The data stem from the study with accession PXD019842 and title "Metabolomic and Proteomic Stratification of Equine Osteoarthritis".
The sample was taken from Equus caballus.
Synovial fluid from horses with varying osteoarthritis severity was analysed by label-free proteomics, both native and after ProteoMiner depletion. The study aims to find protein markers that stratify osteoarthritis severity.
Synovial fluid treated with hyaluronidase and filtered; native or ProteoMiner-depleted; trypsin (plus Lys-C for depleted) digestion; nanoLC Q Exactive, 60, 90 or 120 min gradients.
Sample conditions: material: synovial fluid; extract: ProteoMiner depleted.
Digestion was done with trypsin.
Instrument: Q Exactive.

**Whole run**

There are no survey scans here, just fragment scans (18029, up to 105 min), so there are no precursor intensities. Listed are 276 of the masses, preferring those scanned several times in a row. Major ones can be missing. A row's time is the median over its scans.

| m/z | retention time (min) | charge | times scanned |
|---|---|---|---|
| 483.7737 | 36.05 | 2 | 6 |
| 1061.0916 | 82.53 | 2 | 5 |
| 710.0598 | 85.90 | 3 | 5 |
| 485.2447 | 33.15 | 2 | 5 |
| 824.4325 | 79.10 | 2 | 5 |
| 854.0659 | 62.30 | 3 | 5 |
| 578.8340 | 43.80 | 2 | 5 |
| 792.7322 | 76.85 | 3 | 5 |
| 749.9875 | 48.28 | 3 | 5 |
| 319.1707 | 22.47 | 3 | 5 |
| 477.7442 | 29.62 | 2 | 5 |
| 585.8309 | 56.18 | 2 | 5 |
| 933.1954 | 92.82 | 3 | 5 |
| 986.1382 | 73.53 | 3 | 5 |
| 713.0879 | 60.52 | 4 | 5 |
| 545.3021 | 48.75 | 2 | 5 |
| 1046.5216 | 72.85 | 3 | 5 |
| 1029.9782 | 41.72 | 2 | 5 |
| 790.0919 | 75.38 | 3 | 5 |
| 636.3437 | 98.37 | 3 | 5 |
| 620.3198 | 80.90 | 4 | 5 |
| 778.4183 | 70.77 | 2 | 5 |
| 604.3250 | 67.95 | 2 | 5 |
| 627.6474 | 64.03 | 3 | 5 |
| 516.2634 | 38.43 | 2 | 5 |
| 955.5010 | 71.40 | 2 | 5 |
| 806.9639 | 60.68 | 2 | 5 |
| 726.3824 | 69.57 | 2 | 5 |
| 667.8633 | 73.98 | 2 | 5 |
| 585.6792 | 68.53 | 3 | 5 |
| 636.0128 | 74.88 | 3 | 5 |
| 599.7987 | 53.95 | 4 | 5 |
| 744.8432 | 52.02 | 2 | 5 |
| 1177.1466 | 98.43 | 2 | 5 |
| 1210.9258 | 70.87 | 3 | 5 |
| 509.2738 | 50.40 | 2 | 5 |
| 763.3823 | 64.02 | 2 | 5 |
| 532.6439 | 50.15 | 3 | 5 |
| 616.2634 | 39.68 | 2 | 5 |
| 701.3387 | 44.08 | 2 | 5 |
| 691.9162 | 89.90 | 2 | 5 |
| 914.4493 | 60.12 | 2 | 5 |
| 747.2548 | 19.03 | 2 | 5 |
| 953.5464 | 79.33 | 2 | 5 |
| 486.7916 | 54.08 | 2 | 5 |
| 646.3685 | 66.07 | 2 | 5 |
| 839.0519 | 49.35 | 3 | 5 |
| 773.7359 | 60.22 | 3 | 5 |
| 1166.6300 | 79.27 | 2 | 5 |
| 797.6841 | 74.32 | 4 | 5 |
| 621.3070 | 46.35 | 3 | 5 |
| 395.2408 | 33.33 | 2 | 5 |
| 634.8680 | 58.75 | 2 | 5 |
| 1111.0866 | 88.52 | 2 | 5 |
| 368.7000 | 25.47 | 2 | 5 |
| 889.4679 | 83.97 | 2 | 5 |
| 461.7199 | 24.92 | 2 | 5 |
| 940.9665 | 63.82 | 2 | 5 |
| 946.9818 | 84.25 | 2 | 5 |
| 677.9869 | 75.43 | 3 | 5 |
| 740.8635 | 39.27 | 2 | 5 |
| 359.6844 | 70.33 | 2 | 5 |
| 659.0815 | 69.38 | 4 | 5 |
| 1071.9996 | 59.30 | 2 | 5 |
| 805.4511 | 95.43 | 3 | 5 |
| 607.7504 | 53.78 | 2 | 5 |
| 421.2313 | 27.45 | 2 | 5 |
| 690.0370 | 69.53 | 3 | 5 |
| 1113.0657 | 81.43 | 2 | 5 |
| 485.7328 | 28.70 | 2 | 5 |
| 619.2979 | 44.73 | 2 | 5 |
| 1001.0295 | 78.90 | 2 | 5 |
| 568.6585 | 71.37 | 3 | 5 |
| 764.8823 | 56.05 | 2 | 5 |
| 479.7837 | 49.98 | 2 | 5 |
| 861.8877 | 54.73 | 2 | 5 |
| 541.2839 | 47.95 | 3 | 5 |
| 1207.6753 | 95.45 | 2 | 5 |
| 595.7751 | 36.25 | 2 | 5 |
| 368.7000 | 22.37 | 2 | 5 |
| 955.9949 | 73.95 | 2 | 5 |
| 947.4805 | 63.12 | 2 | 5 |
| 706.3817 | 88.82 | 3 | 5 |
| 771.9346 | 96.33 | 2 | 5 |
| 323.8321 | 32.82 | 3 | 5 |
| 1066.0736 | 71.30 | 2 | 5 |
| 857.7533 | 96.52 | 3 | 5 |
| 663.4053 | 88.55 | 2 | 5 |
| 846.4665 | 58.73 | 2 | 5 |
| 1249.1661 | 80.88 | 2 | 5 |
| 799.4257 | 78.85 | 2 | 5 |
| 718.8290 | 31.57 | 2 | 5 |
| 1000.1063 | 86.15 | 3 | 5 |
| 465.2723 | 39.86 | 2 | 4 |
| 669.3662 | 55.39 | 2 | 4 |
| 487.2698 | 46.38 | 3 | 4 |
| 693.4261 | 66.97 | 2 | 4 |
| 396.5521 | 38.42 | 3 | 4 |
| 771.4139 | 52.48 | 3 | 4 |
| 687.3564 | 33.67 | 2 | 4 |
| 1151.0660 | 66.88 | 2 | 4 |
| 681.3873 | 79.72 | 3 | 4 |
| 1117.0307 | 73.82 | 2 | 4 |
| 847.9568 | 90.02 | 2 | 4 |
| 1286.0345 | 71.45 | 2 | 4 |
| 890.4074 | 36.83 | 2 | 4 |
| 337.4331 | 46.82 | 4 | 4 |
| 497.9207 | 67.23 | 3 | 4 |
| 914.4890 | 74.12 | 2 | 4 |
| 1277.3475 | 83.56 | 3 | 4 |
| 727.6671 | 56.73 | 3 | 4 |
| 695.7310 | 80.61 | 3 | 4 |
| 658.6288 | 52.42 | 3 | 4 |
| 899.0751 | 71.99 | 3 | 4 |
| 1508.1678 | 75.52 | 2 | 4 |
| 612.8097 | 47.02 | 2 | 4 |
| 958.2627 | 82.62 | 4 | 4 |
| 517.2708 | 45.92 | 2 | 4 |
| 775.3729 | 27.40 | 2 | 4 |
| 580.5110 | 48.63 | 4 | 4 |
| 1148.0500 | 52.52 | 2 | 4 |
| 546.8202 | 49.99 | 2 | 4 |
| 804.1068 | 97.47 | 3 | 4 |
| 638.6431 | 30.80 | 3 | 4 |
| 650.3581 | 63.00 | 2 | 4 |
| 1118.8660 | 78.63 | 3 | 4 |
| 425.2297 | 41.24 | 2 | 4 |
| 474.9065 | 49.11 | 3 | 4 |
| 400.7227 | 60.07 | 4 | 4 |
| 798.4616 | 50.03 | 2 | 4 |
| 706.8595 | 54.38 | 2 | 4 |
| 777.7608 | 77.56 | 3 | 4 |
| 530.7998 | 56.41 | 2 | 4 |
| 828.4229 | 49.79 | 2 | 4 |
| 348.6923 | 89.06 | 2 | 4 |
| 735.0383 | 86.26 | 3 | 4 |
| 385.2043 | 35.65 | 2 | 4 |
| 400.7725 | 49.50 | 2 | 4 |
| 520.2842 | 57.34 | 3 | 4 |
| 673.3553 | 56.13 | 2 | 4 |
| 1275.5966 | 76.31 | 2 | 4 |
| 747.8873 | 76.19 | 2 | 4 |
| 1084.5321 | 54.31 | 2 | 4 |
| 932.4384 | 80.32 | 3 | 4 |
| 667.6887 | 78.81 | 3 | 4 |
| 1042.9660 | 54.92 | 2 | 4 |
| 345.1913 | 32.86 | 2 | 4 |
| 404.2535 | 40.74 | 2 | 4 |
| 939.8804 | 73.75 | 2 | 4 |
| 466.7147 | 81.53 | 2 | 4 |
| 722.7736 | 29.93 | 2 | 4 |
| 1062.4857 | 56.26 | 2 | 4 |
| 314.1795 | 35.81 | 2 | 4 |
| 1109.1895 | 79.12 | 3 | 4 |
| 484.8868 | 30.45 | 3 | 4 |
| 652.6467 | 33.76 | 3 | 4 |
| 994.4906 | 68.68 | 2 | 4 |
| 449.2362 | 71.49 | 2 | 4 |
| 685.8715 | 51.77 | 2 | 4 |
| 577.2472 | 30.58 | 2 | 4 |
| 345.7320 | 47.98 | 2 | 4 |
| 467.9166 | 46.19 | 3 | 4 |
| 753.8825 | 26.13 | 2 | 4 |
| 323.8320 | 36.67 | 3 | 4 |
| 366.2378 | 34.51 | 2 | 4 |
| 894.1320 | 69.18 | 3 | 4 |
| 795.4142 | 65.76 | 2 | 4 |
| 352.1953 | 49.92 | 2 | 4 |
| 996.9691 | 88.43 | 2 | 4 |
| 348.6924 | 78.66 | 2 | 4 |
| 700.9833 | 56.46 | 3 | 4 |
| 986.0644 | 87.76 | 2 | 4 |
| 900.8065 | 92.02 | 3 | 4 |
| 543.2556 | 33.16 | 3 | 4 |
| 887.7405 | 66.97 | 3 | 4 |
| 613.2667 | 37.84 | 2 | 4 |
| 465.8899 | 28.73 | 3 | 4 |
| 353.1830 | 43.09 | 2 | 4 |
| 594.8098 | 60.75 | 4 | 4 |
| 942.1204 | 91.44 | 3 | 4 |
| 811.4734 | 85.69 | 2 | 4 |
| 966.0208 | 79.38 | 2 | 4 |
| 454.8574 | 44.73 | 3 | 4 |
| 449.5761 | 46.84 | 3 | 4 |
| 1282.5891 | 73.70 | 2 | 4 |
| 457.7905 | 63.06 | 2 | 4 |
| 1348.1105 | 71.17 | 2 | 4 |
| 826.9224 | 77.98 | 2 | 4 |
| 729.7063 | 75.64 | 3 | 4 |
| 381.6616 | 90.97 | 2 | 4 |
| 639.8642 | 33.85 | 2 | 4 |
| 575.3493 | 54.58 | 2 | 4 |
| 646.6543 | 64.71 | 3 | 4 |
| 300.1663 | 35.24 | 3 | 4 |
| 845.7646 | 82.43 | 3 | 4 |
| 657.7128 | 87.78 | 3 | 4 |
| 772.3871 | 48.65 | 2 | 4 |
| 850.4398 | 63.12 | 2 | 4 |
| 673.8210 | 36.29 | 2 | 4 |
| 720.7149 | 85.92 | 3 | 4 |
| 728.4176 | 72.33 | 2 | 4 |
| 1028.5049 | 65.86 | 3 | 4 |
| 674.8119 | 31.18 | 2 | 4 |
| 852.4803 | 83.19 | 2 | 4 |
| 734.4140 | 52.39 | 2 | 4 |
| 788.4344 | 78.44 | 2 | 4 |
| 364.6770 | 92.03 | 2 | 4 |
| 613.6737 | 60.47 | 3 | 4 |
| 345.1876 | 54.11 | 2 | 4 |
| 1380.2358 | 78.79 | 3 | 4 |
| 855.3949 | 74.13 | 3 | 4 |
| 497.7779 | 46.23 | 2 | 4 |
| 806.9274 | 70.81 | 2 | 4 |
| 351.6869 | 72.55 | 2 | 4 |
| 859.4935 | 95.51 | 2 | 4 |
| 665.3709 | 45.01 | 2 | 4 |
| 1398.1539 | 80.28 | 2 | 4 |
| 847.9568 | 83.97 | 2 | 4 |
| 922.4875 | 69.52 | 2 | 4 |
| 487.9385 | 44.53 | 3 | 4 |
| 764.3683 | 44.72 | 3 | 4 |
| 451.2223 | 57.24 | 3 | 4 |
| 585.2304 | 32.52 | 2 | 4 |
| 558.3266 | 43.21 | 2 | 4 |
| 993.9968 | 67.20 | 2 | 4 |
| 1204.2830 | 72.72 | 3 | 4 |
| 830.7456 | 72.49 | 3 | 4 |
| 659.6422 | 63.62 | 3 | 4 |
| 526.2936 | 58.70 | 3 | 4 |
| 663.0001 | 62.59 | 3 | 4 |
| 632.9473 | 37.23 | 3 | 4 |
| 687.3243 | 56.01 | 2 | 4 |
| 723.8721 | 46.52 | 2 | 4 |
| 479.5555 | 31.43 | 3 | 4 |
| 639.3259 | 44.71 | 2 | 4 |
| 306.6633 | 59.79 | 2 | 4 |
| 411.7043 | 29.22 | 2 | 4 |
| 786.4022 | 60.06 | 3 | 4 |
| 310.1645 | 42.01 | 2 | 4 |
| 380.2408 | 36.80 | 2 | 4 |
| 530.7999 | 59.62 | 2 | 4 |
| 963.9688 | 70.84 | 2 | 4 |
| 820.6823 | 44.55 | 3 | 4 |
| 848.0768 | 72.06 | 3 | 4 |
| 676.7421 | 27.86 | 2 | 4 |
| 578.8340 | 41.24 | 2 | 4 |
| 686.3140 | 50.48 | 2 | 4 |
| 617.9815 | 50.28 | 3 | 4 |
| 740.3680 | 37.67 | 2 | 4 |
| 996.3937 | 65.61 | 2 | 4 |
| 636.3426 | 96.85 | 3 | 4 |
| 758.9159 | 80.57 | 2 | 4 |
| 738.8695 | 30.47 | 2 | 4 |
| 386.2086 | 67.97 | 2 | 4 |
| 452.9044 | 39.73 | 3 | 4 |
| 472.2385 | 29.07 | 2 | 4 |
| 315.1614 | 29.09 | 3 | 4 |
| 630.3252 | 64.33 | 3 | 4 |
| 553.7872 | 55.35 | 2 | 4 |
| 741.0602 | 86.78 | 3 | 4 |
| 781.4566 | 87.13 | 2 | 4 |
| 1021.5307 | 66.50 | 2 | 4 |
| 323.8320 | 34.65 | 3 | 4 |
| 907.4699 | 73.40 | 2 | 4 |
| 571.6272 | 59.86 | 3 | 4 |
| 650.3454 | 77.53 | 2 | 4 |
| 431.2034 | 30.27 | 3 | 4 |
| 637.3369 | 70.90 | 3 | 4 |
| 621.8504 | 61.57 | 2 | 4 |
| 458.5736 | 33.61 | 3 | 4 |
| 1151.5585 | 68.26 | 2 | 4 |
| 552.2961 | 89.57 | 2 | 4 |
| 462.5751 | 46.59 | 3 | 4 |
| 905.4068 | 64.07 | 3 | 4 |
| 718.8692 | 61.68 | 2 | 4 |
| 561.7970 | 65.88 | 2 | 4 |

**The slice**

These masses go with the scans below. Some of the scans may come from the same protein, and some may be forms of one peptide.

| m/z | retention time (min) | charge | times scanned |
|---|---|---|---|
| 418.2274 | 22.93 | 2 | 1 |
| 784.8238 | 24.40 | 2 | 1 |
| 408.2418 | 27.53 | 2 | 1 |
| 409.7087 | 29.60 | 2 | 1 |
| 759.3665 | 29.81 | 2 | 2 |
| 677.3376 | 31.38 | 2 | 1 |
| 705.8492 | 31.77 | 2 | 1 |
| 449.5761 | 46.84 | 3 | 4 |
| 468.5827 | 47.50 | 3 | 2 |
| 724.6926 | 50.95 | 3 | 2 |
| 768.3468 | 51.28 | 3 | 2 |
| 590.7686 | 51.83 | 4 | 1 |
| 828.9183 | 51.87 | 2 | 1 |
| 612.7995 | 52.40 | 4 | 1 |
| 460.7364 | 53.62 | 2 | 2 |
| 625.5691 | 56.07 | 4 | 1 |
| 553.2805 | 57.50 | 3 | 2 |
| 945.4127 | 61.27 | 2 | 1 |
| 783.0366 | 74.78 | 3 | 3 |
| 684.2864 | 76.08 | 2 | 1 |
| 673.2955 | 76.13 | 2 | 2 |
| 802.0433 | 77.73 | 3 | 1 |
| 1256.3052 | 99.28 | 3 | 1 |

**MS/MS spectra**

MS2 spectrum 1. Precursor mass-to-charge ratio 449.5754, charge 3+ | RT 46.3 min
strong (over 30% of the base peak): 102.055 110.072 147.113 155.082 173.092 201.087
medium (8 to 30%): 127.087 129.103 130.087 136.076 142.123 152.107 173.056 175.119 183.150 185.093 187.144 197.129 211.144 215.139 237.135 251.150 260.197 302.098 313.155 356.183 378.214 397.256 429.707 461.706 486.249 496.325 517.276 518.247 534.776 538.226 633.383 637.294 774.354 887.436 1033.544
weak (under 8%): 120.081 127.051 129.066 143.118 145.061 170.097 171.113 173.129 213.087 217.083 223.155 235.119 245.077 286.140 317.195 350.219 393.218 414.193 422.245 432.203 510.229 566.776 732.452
Fragment annotation: [(102.055, "imm. E"), (110.072, "imm. H"), (129.103, "y1-H2O"), (130.087, "y1-NH3"), (147.113, "y1"), (173.092, "a2"), (201.087, "b2"), (260.197, "y2"), (286.140, "int IGD"), (302.098, "int GDE"), (317.195, "y5++"), (350.219, "int VHL"), (397.256, "y3"), (422.245, "y7-H2O++"), (496.325, "y4"), (517.276, "y9++"), (633.383, "y5"), (732.452, "y6"), (1033.544, "y9")]
Sequence: AEIGDEVHVHLK (confidence 99%)
From: Ceruloplasmin (CP, F6PQ46)

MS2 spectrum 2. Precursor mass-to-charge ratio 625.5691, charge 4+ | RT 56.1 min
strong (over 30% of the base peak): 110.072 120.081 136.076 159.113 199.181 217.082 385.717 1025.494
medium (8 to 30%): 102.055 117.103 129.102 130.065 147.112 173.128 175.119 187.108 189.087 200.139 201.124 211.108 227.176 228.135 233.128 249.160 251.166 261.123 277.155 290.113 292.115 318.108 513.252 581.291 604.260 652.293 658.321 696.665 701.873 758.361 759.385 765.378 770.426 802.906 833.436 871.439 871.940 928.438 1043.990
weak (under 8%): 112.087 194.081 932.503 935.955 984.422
Fragment annotation: [(102.055, "imm. E"), (110.072, "imm. H"), (112.087, "imm. R-NH3"), (136.076, "imm. Y"), (159.113, "int SV-CO"), (173.128, "int IS-CO"), (175.119, "y1"), (187.108, "int SV"), (189.087, "int DT-CO"), (199.181, "a2"), (201.124, "int IS"), (217.082, "int DT"), (227.176, "b2"), (249.160, "int IY-CO"), (251.166, "y4++"), (277.155, "int IY"), (385.717, "y7++"), (581.291, "y15+++"), (701.873, "y12++"), (758.361, "y20+++"), (759.385, "y13++"), (770.426, "y7"), (802.906, "y14++"), (871.439, "y15++"), (871.940, "y15++ iso1"), (935.955, "y16++"), (1043.990, "y18++")]
Sequence: LISVDTEHSDIYLQN[+0.9840]GPDRIGR (confidence 90%)
From: Ceruloplasmin (CP, F6PQ46)

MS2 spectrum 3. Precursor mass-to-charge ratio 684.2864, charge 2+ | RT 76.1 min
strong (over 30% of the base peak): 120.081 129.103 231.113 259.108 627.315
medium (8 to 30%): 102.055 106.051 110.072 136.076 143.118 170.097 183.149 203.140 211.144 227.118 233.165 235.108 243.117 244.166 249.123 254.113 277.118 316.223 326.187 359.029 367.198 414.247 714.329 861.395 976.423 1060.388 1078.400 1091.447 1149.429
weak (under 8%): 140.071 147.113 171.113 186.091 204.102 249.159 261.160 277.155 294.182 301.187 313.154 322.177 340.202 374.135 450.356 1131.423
Fragment annotation: [(102.055, "a1"), (106.051, "y1"), (120.081, "imm. F"), (235.108, "int FS"), (249.123, "a2"), (259.108, "b2-H2O"), (277.118, "b2"), (374.135, "b3-H2O"), (714.329, "y7"), (861.395, "y8"), (976.423, "y9"), (1060.388, "b9-H2O"), (1078.400, "b9"), (1091.447, "y10"), (1131.423, "b10-H2O"), (1149.429, "b10")]
Sequence: EFDDFSLSDALS, carrying a sodium ion in place of a proton (+21.982 Da) at an undetermined site (confidence 90%)
From: Thiol proteinase inhibitor (KNG1, A0A5F5PUE2)

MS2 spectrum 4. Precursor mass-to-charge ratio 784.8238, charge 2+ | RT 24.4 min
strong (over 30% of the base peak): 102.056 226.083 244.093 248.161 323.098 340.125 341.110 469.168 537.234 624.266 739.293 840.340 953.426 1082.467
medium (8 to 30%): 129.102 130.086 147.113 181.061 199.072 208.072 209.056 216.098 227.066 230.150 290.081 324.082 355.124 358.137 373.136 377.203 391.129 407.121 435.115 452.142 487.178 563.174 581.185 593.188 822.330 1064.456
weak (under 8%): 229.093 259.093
Fragment annotation: [(102.056, "a1"), (129.102, "y1-H2O"), (130.086, "y1-NH3"), (147.113, "y1"), (216.098, "a2"), (226.083, "b2-H2O"), (227.066, "b2-NH3"), (229.093, "int NN"), (230.150, "y2-H2O"), (244.093, "b2"), (248.161, "y2"), (259.093, "int EE"), (290.081, "int C[+57.0215]E"), (340.125, "b3-H2O"), (341.110, "b3-NH3"), (355.124, "int NEE-H2O"), (358.137, "b3"), (373.136, "int NEE"), (377.203, "y3"), (391.129, "int C[+57.0215]ET"), (469.168, "b4-H2O"), (487.178, "b4"), (537.234, "y4"), (624.266, "y5"), (739.293, "y6"), (822.330, "y7-H2O"), (840.340, "y7"), (953.426, "y8"), (1064.456, "y9-H2O"), (1082.467, "y9")]
Sequence: ENNEELTN[+0.9840]SC[+57.0215]ETK (confidence 99%)
From: Thiol proteinase inhibitor (KNG1, A0A5F5PUE2)

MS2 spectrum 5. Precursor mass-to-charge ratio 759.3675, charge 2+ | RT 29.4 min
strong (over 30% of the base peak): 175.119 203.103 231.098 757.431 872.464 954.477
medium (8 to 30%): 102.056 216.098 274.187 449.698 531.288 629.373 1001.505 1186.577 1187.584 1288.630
Fragment annotation: [(102.056, "imm. E"), (175.119, "y1"), (203.103, "a2"), (216.098, "int TN"), (231.098, "b2"), (274.187, "y2"), (629.373, "y5"), (757.431, "y6"), (872.464, "y7"), (1001.505, "y8"), (1186.577, "y10"), (1187.584, "y10 iso1")]
Sequence: TETNAEN[+0.9840]QQNLVR (confidence 95%)
From: Coagulation factor X (F10, F6TDH5)

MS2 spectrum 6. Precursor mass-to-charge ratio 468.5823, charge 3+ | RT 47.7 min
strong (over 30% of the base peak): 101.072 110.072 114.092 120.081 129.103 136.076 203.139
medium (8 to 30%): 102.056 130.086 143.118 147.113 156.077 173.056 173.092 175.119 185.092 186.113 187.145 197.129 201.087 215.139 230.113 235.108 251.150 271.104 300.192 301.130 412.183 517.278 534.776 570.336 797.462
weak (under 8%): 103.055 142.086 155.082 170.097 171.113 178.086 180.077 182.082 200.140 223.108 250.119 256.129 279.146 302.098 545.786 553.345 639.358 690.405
Relative to scan 1, the neutral mass is about 57.02 Da heavier. The peaks in common include that scan's b2 and y1. Moved by the same mass, divided by the ion's charge: scan 1's y4 to 553.345, y5 to 690.405, y9++ to 545.786.
Fragment annotation: [(102.056, "imm. E"), (110.072, "imm. H"), (129.103, "y1-H2O"), (130.086, "y1-NH3"), (147.113, "y1"), (173.092, "a2"), (201.087, "b2"), (302.098, "int GDE"), (517.278, "y8++"), (545.786, "y9++"), (553.345, "y4"), (690.405, "y5")]
Sequence: AEIGDEVHVH[+57.0215]LK (confidence 65%); else AEIGDEVH[+57.0215]VHLK (confidence 5%)
These differ only in where the modification sits.
From: Ceruloplasmin (CP, F6PQ46), if the peptide is right

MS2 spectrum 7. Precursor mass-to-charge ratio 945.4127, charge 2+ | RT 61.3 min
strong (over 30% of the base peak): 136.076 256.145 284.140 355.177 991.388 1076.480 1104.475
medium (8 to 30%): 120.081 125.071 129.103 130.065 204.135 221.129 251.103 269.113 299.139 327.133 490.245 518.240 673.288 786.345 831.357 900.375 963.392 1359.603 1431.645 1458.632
Fragment annotation: [(136.076, "imm. Y"), (251.103, "y2-H2O"), (269.113, "y2"), (355.177, "int PWA"), (518.240, "int PWAY"), (673.288, "b7"), (786.345, "y6"), (831.357, "b9"), (963.392, "a10"), (991.388, "b10"), (1076.480, "a11"), (1104.475, "b11"), (1458.632, "b14")]
Sequence: SGAGREDSAC[+57.0215]IPWAYYS (confidence 90%)
From: Ceruloplasmin (CP, F6PQ46)

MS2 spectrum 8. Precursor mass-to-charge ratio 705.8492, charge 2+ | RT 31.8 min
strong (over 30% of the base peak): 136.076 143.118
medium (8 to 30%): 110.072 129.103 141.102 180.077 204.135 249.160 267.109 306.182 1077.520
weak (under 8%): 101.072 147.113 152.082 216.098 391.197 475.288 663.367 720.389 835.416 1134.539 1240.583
Fragment annotation: [(101.072, "imm. Q"), (129.103, "y1-H2O"), (136.076, "imm. Y"), (143.118, "a1"), (147.113, "y1"), (216.098, "int SQ"), (306.182, "a2"), (391.197, "b3"), (475.288, "y4"), (663.367, "y6"), (1077.520, "y10"), (1240.583, "y11")]
Sequence: [+57.0215]-IYGNQDTSSQLK (confidence 70%)
From: Inter-alpha-trypsin inhibitor heavy chain 2 (ITIH2, F7DAF6), if the peptide is right

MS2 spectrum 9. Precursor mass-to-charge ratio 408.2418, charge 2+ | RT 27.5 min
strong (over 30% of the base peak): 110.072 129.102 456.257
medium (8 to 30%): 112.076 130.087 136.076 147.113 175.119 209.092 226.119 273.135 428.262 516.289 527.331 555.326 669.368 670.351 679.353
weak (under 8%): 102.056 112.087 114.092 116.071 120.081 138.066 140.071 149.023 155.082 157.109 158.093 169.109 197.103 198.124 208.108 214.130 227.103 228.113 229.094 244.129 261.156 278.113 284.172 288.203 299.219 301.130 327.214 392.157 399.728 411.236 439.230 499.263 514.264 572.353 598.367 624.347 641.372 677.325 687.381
Fragment annotation: [(102.056, "imm. E"), (112.087, "imm. R-NH3"), (129.102, "y1-H2O"), (130.087, "y1-NH3"), (147.113, "y1"), (197.103, "b2-NH3"), (214.130, "b2"), (244.129, "y2-NH3"), (261.156, "y2"), (299.219, "a3"), (327.214, "b3"), (399.728, "p-NH3++"), (428.262, "a4"), (439.230, "b4-NH3"), (456.257, "b4"), (527.331, "a5"), (555.326, "b5"), (641.372, "a6"), (669.368, "b6")]
Sequence: RGLEVNK (confidence 98%)
From: Coronin (CORO1A, F6Q6X3)

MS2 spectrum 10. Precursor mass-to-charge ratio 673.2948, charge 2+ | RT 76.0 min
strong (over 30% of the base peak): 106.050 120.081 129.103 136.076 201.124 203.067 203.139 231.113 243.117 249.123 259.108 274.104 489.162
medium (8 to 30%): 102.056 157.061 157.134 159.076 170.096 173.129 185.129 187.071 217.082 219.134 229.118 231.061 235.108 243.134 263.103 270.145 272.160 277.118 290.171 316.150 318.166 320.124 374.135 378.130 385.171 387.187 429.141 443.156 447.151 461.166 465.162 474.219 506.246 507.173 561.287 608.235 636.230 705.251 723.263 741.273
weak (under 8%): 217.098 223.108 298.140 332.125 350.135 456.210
Fragment annotation: [(102.056, "a1"), (106.050, "y1"), (120.081, "imm. F"), (201.124, "y2-H2O"), (219.134, "y2"), (249.123, "a2"), (259.108, "b2-H2O"), (272.160, "y3-H2O"), (274.104, "int SDA"), (277.118, "b2"), (290.171, "y3"), (298.140, "int LSD-H2O"), (316.150, "int LSD"), (332.125, "int DFS-H2O"), (350.135, "int DFS"), (374.135, "b3-H2O"), (378.130, "int FDD"), (387.187, "y4-H2O"), (465.162, "int DDFS"), (474.219, "y5-H2O"), (489.162, "b4-H2O"), (507.173, "b4"), (636.230, "b5-H2O"), (723.263, "b6-H2O"), (741.273, "b6")]
Sequence: EFDDFSLSDALS (confidence 99%)
From: Thiol proteinase inhibitor (KNG1, A0A5F5PUE2)

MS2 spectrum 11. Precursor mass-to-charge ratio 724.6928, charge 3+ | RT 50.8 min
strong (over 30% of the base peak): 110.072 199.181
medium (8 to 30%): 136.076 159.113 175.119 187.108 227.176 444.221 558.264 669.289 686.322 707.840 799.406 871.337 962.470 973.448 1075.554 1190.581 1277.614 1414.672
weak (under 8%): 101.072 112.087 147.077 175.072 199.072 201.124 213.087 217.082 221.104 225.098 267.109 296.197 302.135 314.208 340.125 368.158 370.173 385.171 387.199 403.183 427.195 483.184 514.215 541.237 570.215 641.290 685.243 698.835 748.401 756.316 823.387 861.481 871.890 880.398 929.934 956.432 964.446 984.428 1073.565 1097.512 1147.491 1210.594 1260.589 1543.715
Compared with scan 2, the neutral mass is about 327.19 Da lighter. The peaks in common include that scan's b2 and y1. Shifted by that mass, divided by the ion's charge: that scan's y15++ to 707.840 (y12++ here), y18++ to 880.398 (y15++ here).
Fragment annotation: [(101.072, "imm. Q"), (110.072, "imm. H"), (112.087, "imm. R-NH3"), (136.076, "imm. Y"), (159.113, "int SV-CO"), (175.119, "y1"), (187.108, "int SV"), (199.072, "int DT-H2O"), (199.181, "a2"), (201.124, "int IS"), (213.087, "int PD"), (217.082, "int DT"), (225.098, "int HS"), (227.176, "b2"), (267.109, "int EH"), (296.197, "b3-H2O"), (302.135, "int SVD"), (314.208, "b3"), (340.125, "int HSD"), (368.158, "int TEH"), (370.173, "y3-NH3"), (387.199, "y3"), (403.183, "int SVDT"), (427.195, "y4-NH3"), (444.221, "y4"), (483.184, "int DTEH"), (541.237, "y5-NH3"), (558.264, "y5"), (686.322, "y6"), (698.835, "y12-H2O++"), (707.840, "y12++"), (799.406, "y7"), (871.890, "y15-NH3++"), (880.398, "y15++"), (929.934, "y16++"), (962.470, "y8"), (964.446, "y17-H2O++"), (973.448, "y17++"), (1075.554, "y9"), (1097.512, "b10"), (1190.581, "y10"), (1210.594, "b11"), (1260.589, "y11-NH3"), (1277.614, "y11"), (1414.672, "y12"), (1543.715, "y13")]
Sequence: LISVDTEHSDIYLQNGPDR (confidence 99%)
From: Ceruloplasmin (CP, F6PQ46)

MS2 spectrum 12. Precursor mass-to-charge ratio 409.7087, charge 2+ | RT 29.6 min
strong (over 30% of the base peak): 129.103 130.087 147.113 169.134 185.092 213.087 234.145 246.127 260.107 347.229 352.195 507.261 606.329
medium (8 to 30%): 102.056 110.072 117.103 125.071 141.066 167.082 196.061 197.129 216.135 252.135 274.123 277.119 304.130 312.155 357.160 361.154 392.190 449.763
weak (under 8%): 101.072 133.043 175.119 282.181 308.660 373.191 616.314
Fragment annotation: [(129.103, "y1-H2O"), (130.087, "y1-NH3"), (133.043, "imm. C(cam)"), (147.113, "y1"), (169.134, "int PV-CO"), (185.092, "a2"), (197.129, "int PV"), (213.087, "b2"), (216.135, "y2-H2O"), (234.145, "y2"), (246.127, "int C[+57.0215]L-CO"), (260.107, "int VC[+57.0215]"), (274.123, "int C[+57.0215]L"), (312.155, "b3"), (347.229, "y3"), (352.195, "y6++"), (357.160, "int PVC[+57.0215]"), (361.154, "int C[+57.0215]LS"), (373.191, "int VC[+57.0215]L"), (507.261, "y4"), (606.329, "y5")]
Sequence: DPVC[+57.0215]LSK (confidence 99%)
From: Ceruloplasmin (CP, F6PQ46)

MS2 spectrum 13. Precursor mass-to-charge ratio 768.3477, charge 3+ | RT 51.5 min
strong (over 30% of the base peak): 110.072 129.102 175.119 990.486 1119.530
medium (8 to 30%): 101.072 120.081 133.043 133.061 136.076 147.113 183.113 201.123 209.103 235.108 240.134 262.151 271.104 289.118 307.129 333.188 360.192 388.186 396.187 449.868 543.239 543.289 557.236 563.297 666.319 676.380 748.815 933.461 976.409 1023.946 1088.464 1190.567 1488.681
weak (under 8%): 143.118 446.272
Fragment annotation: [(101.072, "imm. Q"), (110.072, "imm. H"), (133.043, "imm. C(cam)"), (175.119, "y1"), (183.113, "int IS-H2O"), (201.123, "int IS"), (209.103, "int HA"), (240.134, "b2-H2O"), (262.151, "y2"), (557.236, "b9++"), (563.297, "y5"), (676.380, "y6"), (933.461, "y8"), (976.409, "b8"), (990.486, "y9"), (1119.530, "y10"), (1190.567, "y11")]
Sequence: KEDSC[+57.0215]QLDHAEGPC[+57.0215]LGMISR (confidence 90%)
From: Protein AMBP (AMBP, A0A5F5PEG5)

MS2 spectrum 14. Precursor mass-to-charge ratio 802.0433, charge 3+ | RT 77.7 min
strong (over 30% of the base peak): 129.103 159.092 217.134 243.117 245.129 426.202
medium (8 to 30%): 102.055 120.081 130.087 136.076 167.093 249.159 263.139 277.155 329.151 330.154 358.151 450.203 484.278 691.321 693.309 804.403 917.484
Fragment annotation: [(102.055, "imm. E"), (129.103, "y1-H2O"), (130.087, "y1-NH3"), (136.076, "imm. Y"), (159.092, "imm. W"), (167.093, "y3++"), (249.159, "int YI-CO"), (277.155, "int YI"), (330.154, "a2"), (358.151, "b2"), (691.321, "b5"), (693.309, "y7"), (804.403, "b6"), (917.484, "b7")]
Sequence: H[+57.0215]YYIGIIETTWNYASDSGEK (confidence 20%); else [+57.0215]-HYYIGIIETTWNYASDSGEK (confidence 20%)
These differ only in where the modification sits.
From: Ceruloplasmin (CP, F6PQ46), if the peptide is right

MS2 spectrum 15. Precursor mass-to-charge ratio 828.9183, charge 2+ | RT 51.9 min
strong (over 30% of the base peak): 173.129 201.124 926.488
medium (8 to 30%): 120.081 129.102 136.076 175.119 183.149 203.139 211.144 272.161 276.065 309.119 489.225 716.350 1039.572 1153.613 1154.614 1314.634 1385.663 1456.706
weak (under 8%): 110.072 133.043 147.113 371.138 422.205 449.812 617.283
Fragment annotation: [(133.043, "imm. C(cam)"), (173.129, "a2"), (175.119, "y1"), (183.149, "int LP-CO"), (201.124, "b2"), (211.144, "int LP"), (272.161, "b3"), (276.065, "int C[+57.0215]N[+0.9840]"), (489.225, "y4"), (617.283, "y5"), (716.350, "y6"), (926.488, "y8"), (1039.572, "y9"), (1314.634, "y11"), (1385.663, "y12"), (1456.706, "y13")]
Sequence: TVAAC[+57.0215]N[+0.9840]LPIVQGPC[+57.0215]R (confidence 99%)
From: Protein AMBP (AMBP, A0A5F5PEG5)

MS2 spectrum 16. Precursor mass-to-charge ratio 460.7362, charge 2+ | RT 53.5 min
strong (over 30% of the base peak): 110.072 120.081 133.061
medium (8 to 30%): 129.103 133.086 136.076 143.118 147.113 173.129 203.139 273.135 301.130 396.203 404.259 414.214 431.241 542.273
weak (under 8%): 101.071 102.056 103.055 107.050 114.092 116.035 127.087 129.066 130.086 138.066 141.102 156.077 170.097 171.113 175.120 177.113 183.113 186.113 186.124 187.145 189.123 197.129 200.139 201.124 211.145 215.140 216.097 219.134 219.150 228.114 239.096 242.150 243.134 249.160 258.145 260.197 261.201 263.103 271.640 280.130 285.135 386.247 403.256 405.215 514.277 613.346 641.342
Fragment annotation: [(101.071, "imm. Q"), (110.072, "imm. H"), (116.035, "y1-NH3"), (120.081, "imm. F"), (133.061, "y1"), (136.076, "imm. Y"), (242.150, "int LQ"), (263.103, "y2-NH3"), (271.640, "b4++"), (273.135, "a2"), (280.130, "y2"), (301.130, "b2"), (396.203, "b3-H2O"), (405.215, "int YLQ"), (414.214, "b3"), (514.277, "a4"), (542.273, "b4"), (613.346, "a5"), (641.342, "b5")]
Sequence: HYLQVFN (confidence 90%)
From: Ceruloplasmin (CP, F6PQ46)

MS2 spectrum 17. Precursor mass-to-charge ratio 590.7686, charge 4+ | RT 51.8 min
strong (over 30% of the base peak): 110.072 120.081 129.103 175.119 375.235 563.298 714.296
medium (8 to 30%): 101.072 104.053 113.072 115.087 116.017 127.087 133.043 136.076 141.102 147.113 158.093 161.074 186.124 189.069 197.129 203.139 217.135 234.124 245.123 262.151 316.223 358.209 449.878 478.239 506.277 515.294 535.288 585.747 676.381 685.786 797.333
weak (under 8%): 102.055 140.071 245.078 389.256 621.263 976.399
Fragment annotation: [(101.072, "imm. Q"), (102.055, "imm. E"), (104.053, "imm. M"), (110.072, "imm. H"), (133.043, "imm. C(cam)"), (158.093, "y1-NH3"), (161.074, "int GM-CO"), (175.119, "y1"), (189.069, "int GM"), (245.078, "int ED"), (245.123, "y2-NH3"), (262.151, "y2"), (358.209, "y3-NH3"), (375.235, "y3"), (506.277, "y4"), (563.298, "y5"), (585.747, "b9++"), (621.263, "b10++"), (676.381, "y6"), (685.786, "b11++"), (714.296, "b12++"), (976.399, "b8")]
Sequence: KEDSC[+57.0215]QLDH[+57.0215]AEGPC[+57.0215]LGMISR (confidence 50%); else [+57.0215]-KEDSC[+57.0215]QLDHAEGPC[+57.0215]LGMISR (confidence 15%)
These differ only in where the modification sits.
From: Protein AMBP (AMBP, A0A5F5PEG5), if the peptide is right

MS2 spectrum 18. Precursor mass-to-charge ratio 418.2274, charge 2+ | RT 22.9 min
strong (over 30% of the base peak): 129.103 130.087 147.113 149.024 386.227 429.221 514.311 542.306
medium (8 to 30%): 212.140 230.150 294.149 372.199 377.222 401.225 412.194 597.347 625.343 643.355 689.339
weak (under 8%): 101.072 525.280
Fragment annotation: [(101.072, "imm. Q"), (129.103, "y1-H2O"), (130.087, "y1-NH3"), (147.113, "y1"), (230.150, "y2-CH4SO"), (294.149, "y2"), (372.199, "b3"), (386.227, "p-CH4SO++"), (401.225, "a4"), (412.194, "b4-NH3"), (429.221, "b4"), (514.311, "a5"), (525.280, "b5-NH3"), (542.306, "b5"), (625.343, "b6-CH4SO"), (689.339, "b6")]
Sequence: RSQGLM[+15.9949]K (confidence 99%)
From: Inter-alpha-trypsin inhibitor heavy chain 4 (ITIH4, A0A3Q2H3F6)

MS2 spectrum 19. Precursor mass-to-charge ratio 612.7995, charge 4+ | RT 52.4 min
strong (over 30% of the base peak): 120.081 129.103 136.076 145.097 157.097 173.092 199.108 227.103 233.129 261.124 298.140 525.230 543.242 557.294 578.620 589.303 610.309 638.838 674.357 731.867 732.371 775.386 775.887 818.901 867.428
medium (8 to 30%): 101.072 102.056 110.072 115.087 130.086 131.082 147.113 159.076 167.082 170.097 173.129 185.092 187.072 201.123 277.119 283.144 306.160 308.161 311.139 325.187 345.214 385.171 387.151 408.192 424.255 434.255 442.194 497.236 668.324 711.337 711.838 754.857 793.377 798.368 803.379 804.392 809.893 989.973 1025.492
Fragment annotation: [(102.056, "imm. E"), (129.103, "y1-H2O"), (130.086, "y1-NH3"), (145.097, "a2"), (147.113, "y1"), (173.092, "b2"), (298.140, "int APE"), (385.171, "int PEAS"), (387.151, "int PSSD"), (434.255, "y3"), (442.194, "int PEASG"), (543.242, "int PEASGT"), (578.620, "y15+++"), (589.303, "y9++"), (638.838, "y10++"), (674.357, "y11++"), (731.867, "y12++"), (732.371, "y12++ iso1"), (775.386, "y13++"), (775.887, "y13++ iso1"), (803.379, "y6-H2O"), (809.893, "y14-H2O++"), (818.901, "y14++"), (867.428, "y15++"), (989.973, "y18++"), (1025.492, "y19++")]
Sequence: TAPEASGTPSSDAVSRLEEEMRK (confidence 99%)
From: Coronin (CORO1A, F6Q6X3)

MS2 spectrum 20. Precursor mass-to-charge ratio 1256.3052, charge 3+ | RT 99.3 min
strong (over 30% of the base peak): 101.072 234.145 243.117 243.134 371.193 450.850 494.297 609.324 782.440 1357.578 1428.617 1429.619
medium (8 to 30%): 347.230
Fragment annotation: [(101.072, "imm. Q"), (234.145, "y2"), (243.134, "b2"), (347.230, "y3"), (371.193, "b3"), (494.297, "y4"), (609.324, "y5"), (782.440, "b7"), (1357.578, "y11"), (1428.617, "y12"), (1429.619, "y12 iso1")]
Sequence: LEQLQGIITATSANTELVLETLAEM[+15.9949]DDLEDFLSK (confidence 90%)
From: Inter-alpha-trypsin inhibitor heavy chain 2 (ITIH2, F7DAF6)

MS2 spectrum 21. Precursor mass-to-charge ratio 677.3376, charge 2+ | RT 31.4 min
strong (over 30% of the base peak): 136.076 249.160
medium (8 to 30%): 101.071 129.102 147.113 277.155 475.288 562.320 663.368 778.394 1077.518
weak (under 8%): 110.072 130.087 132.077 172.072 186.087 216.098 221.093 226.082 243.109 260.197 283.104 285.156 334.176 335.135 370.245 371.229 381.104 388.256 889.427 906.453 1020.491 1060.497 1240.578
Fragment annotation: [(101.071, "imm. Q"), (129.102, "y1-H2O"), (130.087, "y1-NH3"), (136.076, "imm. Y"), (147.113, "y1"), (172.072, "int GN"), (216.098, "int SQ"), (221.093, "int YG"), (243.109, "int NQ"), (249.160, "a2"), (260.197, "y2"), (277.155, "b2"), (334.176, "b3"), (335.135, "int YGN"), (370.245, "y3-H2O"), (371.229, "y3-NH3"), (388.256, "y3"), (475.288, "y4"), (562.320, "y5"), (663.368, "y6"), (778.394, "y7"), (889.427, "y8-NH3"), (906.453, "y8"), (1020.491, "y9"), (1060.497, "y10-NH3"), (1077.518, "y10"), (1240.578, "y11")]
Sequence: IYGNQDTSSQLK (confidence 99%)
From: Inter-alpha-trypsin inhibitor heavy chain 2 (ITIH2, F7DAF6)

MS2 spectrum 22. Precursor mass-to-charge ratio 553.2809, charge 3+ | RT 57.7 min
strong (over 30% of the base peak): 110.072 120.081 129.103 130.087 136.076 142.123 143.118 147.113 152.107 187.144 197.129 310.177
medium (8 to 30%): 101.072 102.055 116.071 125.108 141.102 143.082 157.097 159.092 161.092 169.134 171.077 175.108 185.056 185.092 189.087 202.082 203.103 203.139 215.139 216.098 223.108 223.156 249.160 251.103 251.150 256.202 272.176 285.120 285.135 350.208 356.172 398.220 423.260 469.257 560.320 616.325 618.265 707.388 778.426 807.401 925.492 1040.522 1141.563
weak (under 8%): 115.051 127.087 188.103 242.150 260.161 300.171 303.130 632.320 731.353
Fragment annotation: [(110.072, "imm. H"), (120.081, "imm. F"), (129.103, "y1-H2O"), (130.087, "y1-NH3"), (136.076, "imm. Y"), (147.113, "y1"), (161.092, "int TS-CO"), (171.077, "int TS-H2O"), (175.108, "int TT-CO"), (185.092, "int TT-H2O"), (187.144, "a2"), (188.103, "int NT-CO"), (189.087, "int TS"), (197.129, "b2-H2O"), (202.082, "int SN"), (203.103, "int TT"), (215.139, "b2"), (216.098, "int NT"), (223.156, "int HL-CO"), (251.150, "int HL"), (285.120, "int TSN-H2O"), (285.135, "int FH"), (303.130, "int TSN"), (310.177, "y2"), (356.172, "int AFH"), (398.220, "int FHL"), (423.260, "y3"), (469.257, "int AFHL"), (560.320, "y4"), (707.388, "y5"), (778.426, "y6"), (925.492, "y7"), (1040.522, "y8"), (1141.563, "y9")]
Sequence: LTTSNTDFAFHLYK (confidence 99%)
From: Serpin family A member 3 (SERPINA3, F6ZLR1)

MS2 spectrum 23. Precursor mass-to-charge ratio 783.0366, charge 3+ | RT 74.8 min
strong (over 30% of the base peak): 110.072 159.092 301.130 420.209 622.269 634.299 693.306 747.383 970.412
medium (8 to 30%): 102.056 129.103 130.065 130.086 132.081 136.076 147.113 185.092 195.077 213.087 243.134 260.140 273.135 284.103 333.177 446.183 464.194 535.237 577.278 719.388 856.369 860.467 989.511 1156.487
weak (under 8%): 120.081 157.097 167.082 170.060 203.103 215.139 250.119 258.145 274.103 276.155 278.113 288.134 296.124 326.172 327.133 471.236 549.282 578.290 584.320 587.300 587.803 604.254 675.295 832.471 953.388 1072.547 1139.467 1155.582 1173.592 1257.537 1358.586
Fragment annotation: [(102.056, "imm. E"), (110.072, "imm. H"), (129.103, "y1-H2O"), (130.086, "y1-NH3"), (136.076, "imm. Y"), (147.113, "y1"), (159.092, "imm. W"), (185.092, "int TT-H2O"), (203.103, "int TT"), (215.139, "int IE-CO"), (243.134, "int IE"), (250.119, "int NY-CO"), (258.145, "y2-H2O"), (260.140, "int TW-CO"), (273.135, "a2"), (274.103, "int ASD"), (276.155, "y2"), (278.113, "int NY"), (288.134, "int TW"), (301.130, "b2"), (327.133, "int YY"), (333.177, "y3"), (420.209, "y4"), (446.183, "b3-H2O"), (464.194, "b3"), (535.237, "y5"), (549.282, "a4"), (577.278, "b4"), (587.300, "b10-H2O++"), (587.803, "b10-H2O++ iso1"), (604.254, "y6-H2O"), (622.269, "y6"), (634.299, "b5"), (675.295, "y7-H2O"), (693.306, "y7"), (719.388, "a6"), (747.383, "b6"), (832.471, "a7"), (856.369, "y8"), (860.467, "b7"), (953.388, "y9-NH3"), (970.412, "y9"), (989.511, "b8"), (1072.547, "b9-H2O"), (1139.467, "y10-NH3"), (1156.487, "y10"), (1173.592, "b10-H2O"), (1257.537, "y11"), (1358.586, "y12")]
Sequence: HYYIGIIETTWNYASDSGEK (confidence 99%)
From: Ceruloplasmin (CP, F6PQ46)

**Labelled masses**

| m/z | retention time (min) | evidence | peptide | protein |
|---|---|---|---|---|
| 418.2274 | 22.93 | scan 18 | RSQGLM[+15.9949]K | ITIH4 |
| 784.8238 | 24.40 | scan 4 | ENNEELTN[+0.9840]SC[+57.0215]ETK | KNG1 |
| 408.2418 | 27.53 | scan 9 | RGLEVNK | CORO1A |
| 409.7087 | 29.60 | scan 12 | DPVC[+57.0215]LSK | Ceruloplasmin (F6PQ46) |
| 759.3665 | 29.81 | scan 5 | TETNAEN[+0.9840]QQNLVR | F10 |
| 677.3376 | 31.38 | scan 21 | IYGNQDTSSQLK | ITIH2 |
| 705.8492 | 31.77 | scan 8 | [+57.0215]-IYGNQDTSSQLK (uncertain) | ITIH2, if the peptide is right |
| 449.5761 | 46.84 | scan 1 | AEIGDEVHVHLK | Ceruloplasmin (F6PQ46) |
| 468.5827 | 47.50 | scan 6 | AEIGDEVHVH[+57.0215]LK (uncertain) | Ceruloplasmin (F6PQ46), if the peptide is right |
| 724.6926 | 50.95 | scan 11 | LISVDTEHSDIYLQNGPDR | Ceruloplasmin (F6PQ46) |
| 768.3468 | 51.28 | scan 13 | KEDSC[+57.0215]QLDHAEGPC[+57.0215]LGMISR | AMBP |
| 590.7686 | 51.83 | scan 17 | KEDSC[+57.0215]QLDH[+57.0215]AEGPC[+57.0215]LGMISR (only a guess) | AMBP, if the peptide is right |
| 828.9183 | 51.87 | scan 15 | TVAAC[+57.0215]N[+0.9840]LPIVQGPC[+57.0215]R | AMBP |
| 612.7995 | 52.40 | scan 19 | TAPEASGTPSSDAVSRLEEEMRK | CORO1A |
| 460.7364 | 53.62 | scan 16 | HYLQVFN | Ceruloplasmin (F6PQ46) |
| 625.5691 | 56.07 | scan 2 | LISVDTEHSDIYLQN[+0.9840]GPDRIGR | Ceruloplasmin (F6PQ46) |
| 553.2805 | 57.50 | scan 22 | LTTSNTDFAFHLYK | SERPINA3 |
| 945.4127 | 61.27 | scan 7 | SGAGREDSAC[+57.0215]IPWAYYS | Ceruloplasmin (F6PQ46) |
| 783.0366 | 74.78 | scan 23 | HYYIGIIETTWNYASDSGEK | Ceruloplasmin (F6PQ46) |
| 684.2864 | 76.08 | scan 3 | EFDDFSLSDALS + a sodium ion in place of a proton (+21.982 Da) (site open) | KNG1 |
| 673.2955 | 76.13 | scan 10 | EFDDFSLSDALS | KNG1 |
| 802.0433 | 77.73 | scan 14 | H[+57.0215]YYIGIIETTWNYASDSGEK (only a guess) | Ceruloplasmin (F6PQ46), if the peptide is right |
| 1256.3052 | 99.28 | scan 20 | LEQLQGIITATSANTELVLETLAEM[+15.9949]DDLEDFLSK | ITIH2 |

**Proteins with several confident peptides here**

- Scans 1, 2, 7, 11, 12, 16 and 23: 7 peptides of Ceruloplasmin (CP, F6PQ46). These scans cover residues 22-41, 43-64, 98-109, 530-536, 863-879 and 901-907 of its 1066 residues. Scans 6 and 14 may belong here too.
- Scans 3, 4 and 10: 2 peptides of Thiol proteinase inhibitor (KNG1, A0A5F5PUE2). These scans cover residues 333-345 and 642-653 of its 653 residues.
- Scans 9 and 19: 2 peptides of Coronin (CORO1A, F6Q6X3). These scans cover residues 290-296 and 382-404 of its 426 residues.
- Scans 13 and 15: 2 peptides of Protein AMBP (AMBP, A0A5F5PEG5). These scans cover residues 227-246 and 283-297 of its 352 residues. Scan 17 may belong here too.
- Scans 20 and 21: 2 peptides of Inter-alpha-trypsin inhibitor heavy chain 2 (ITIH2, F7DAF6). These scans cover residues 476-487 and 538-571 of its 946 residues. Scan 8 may belong here too.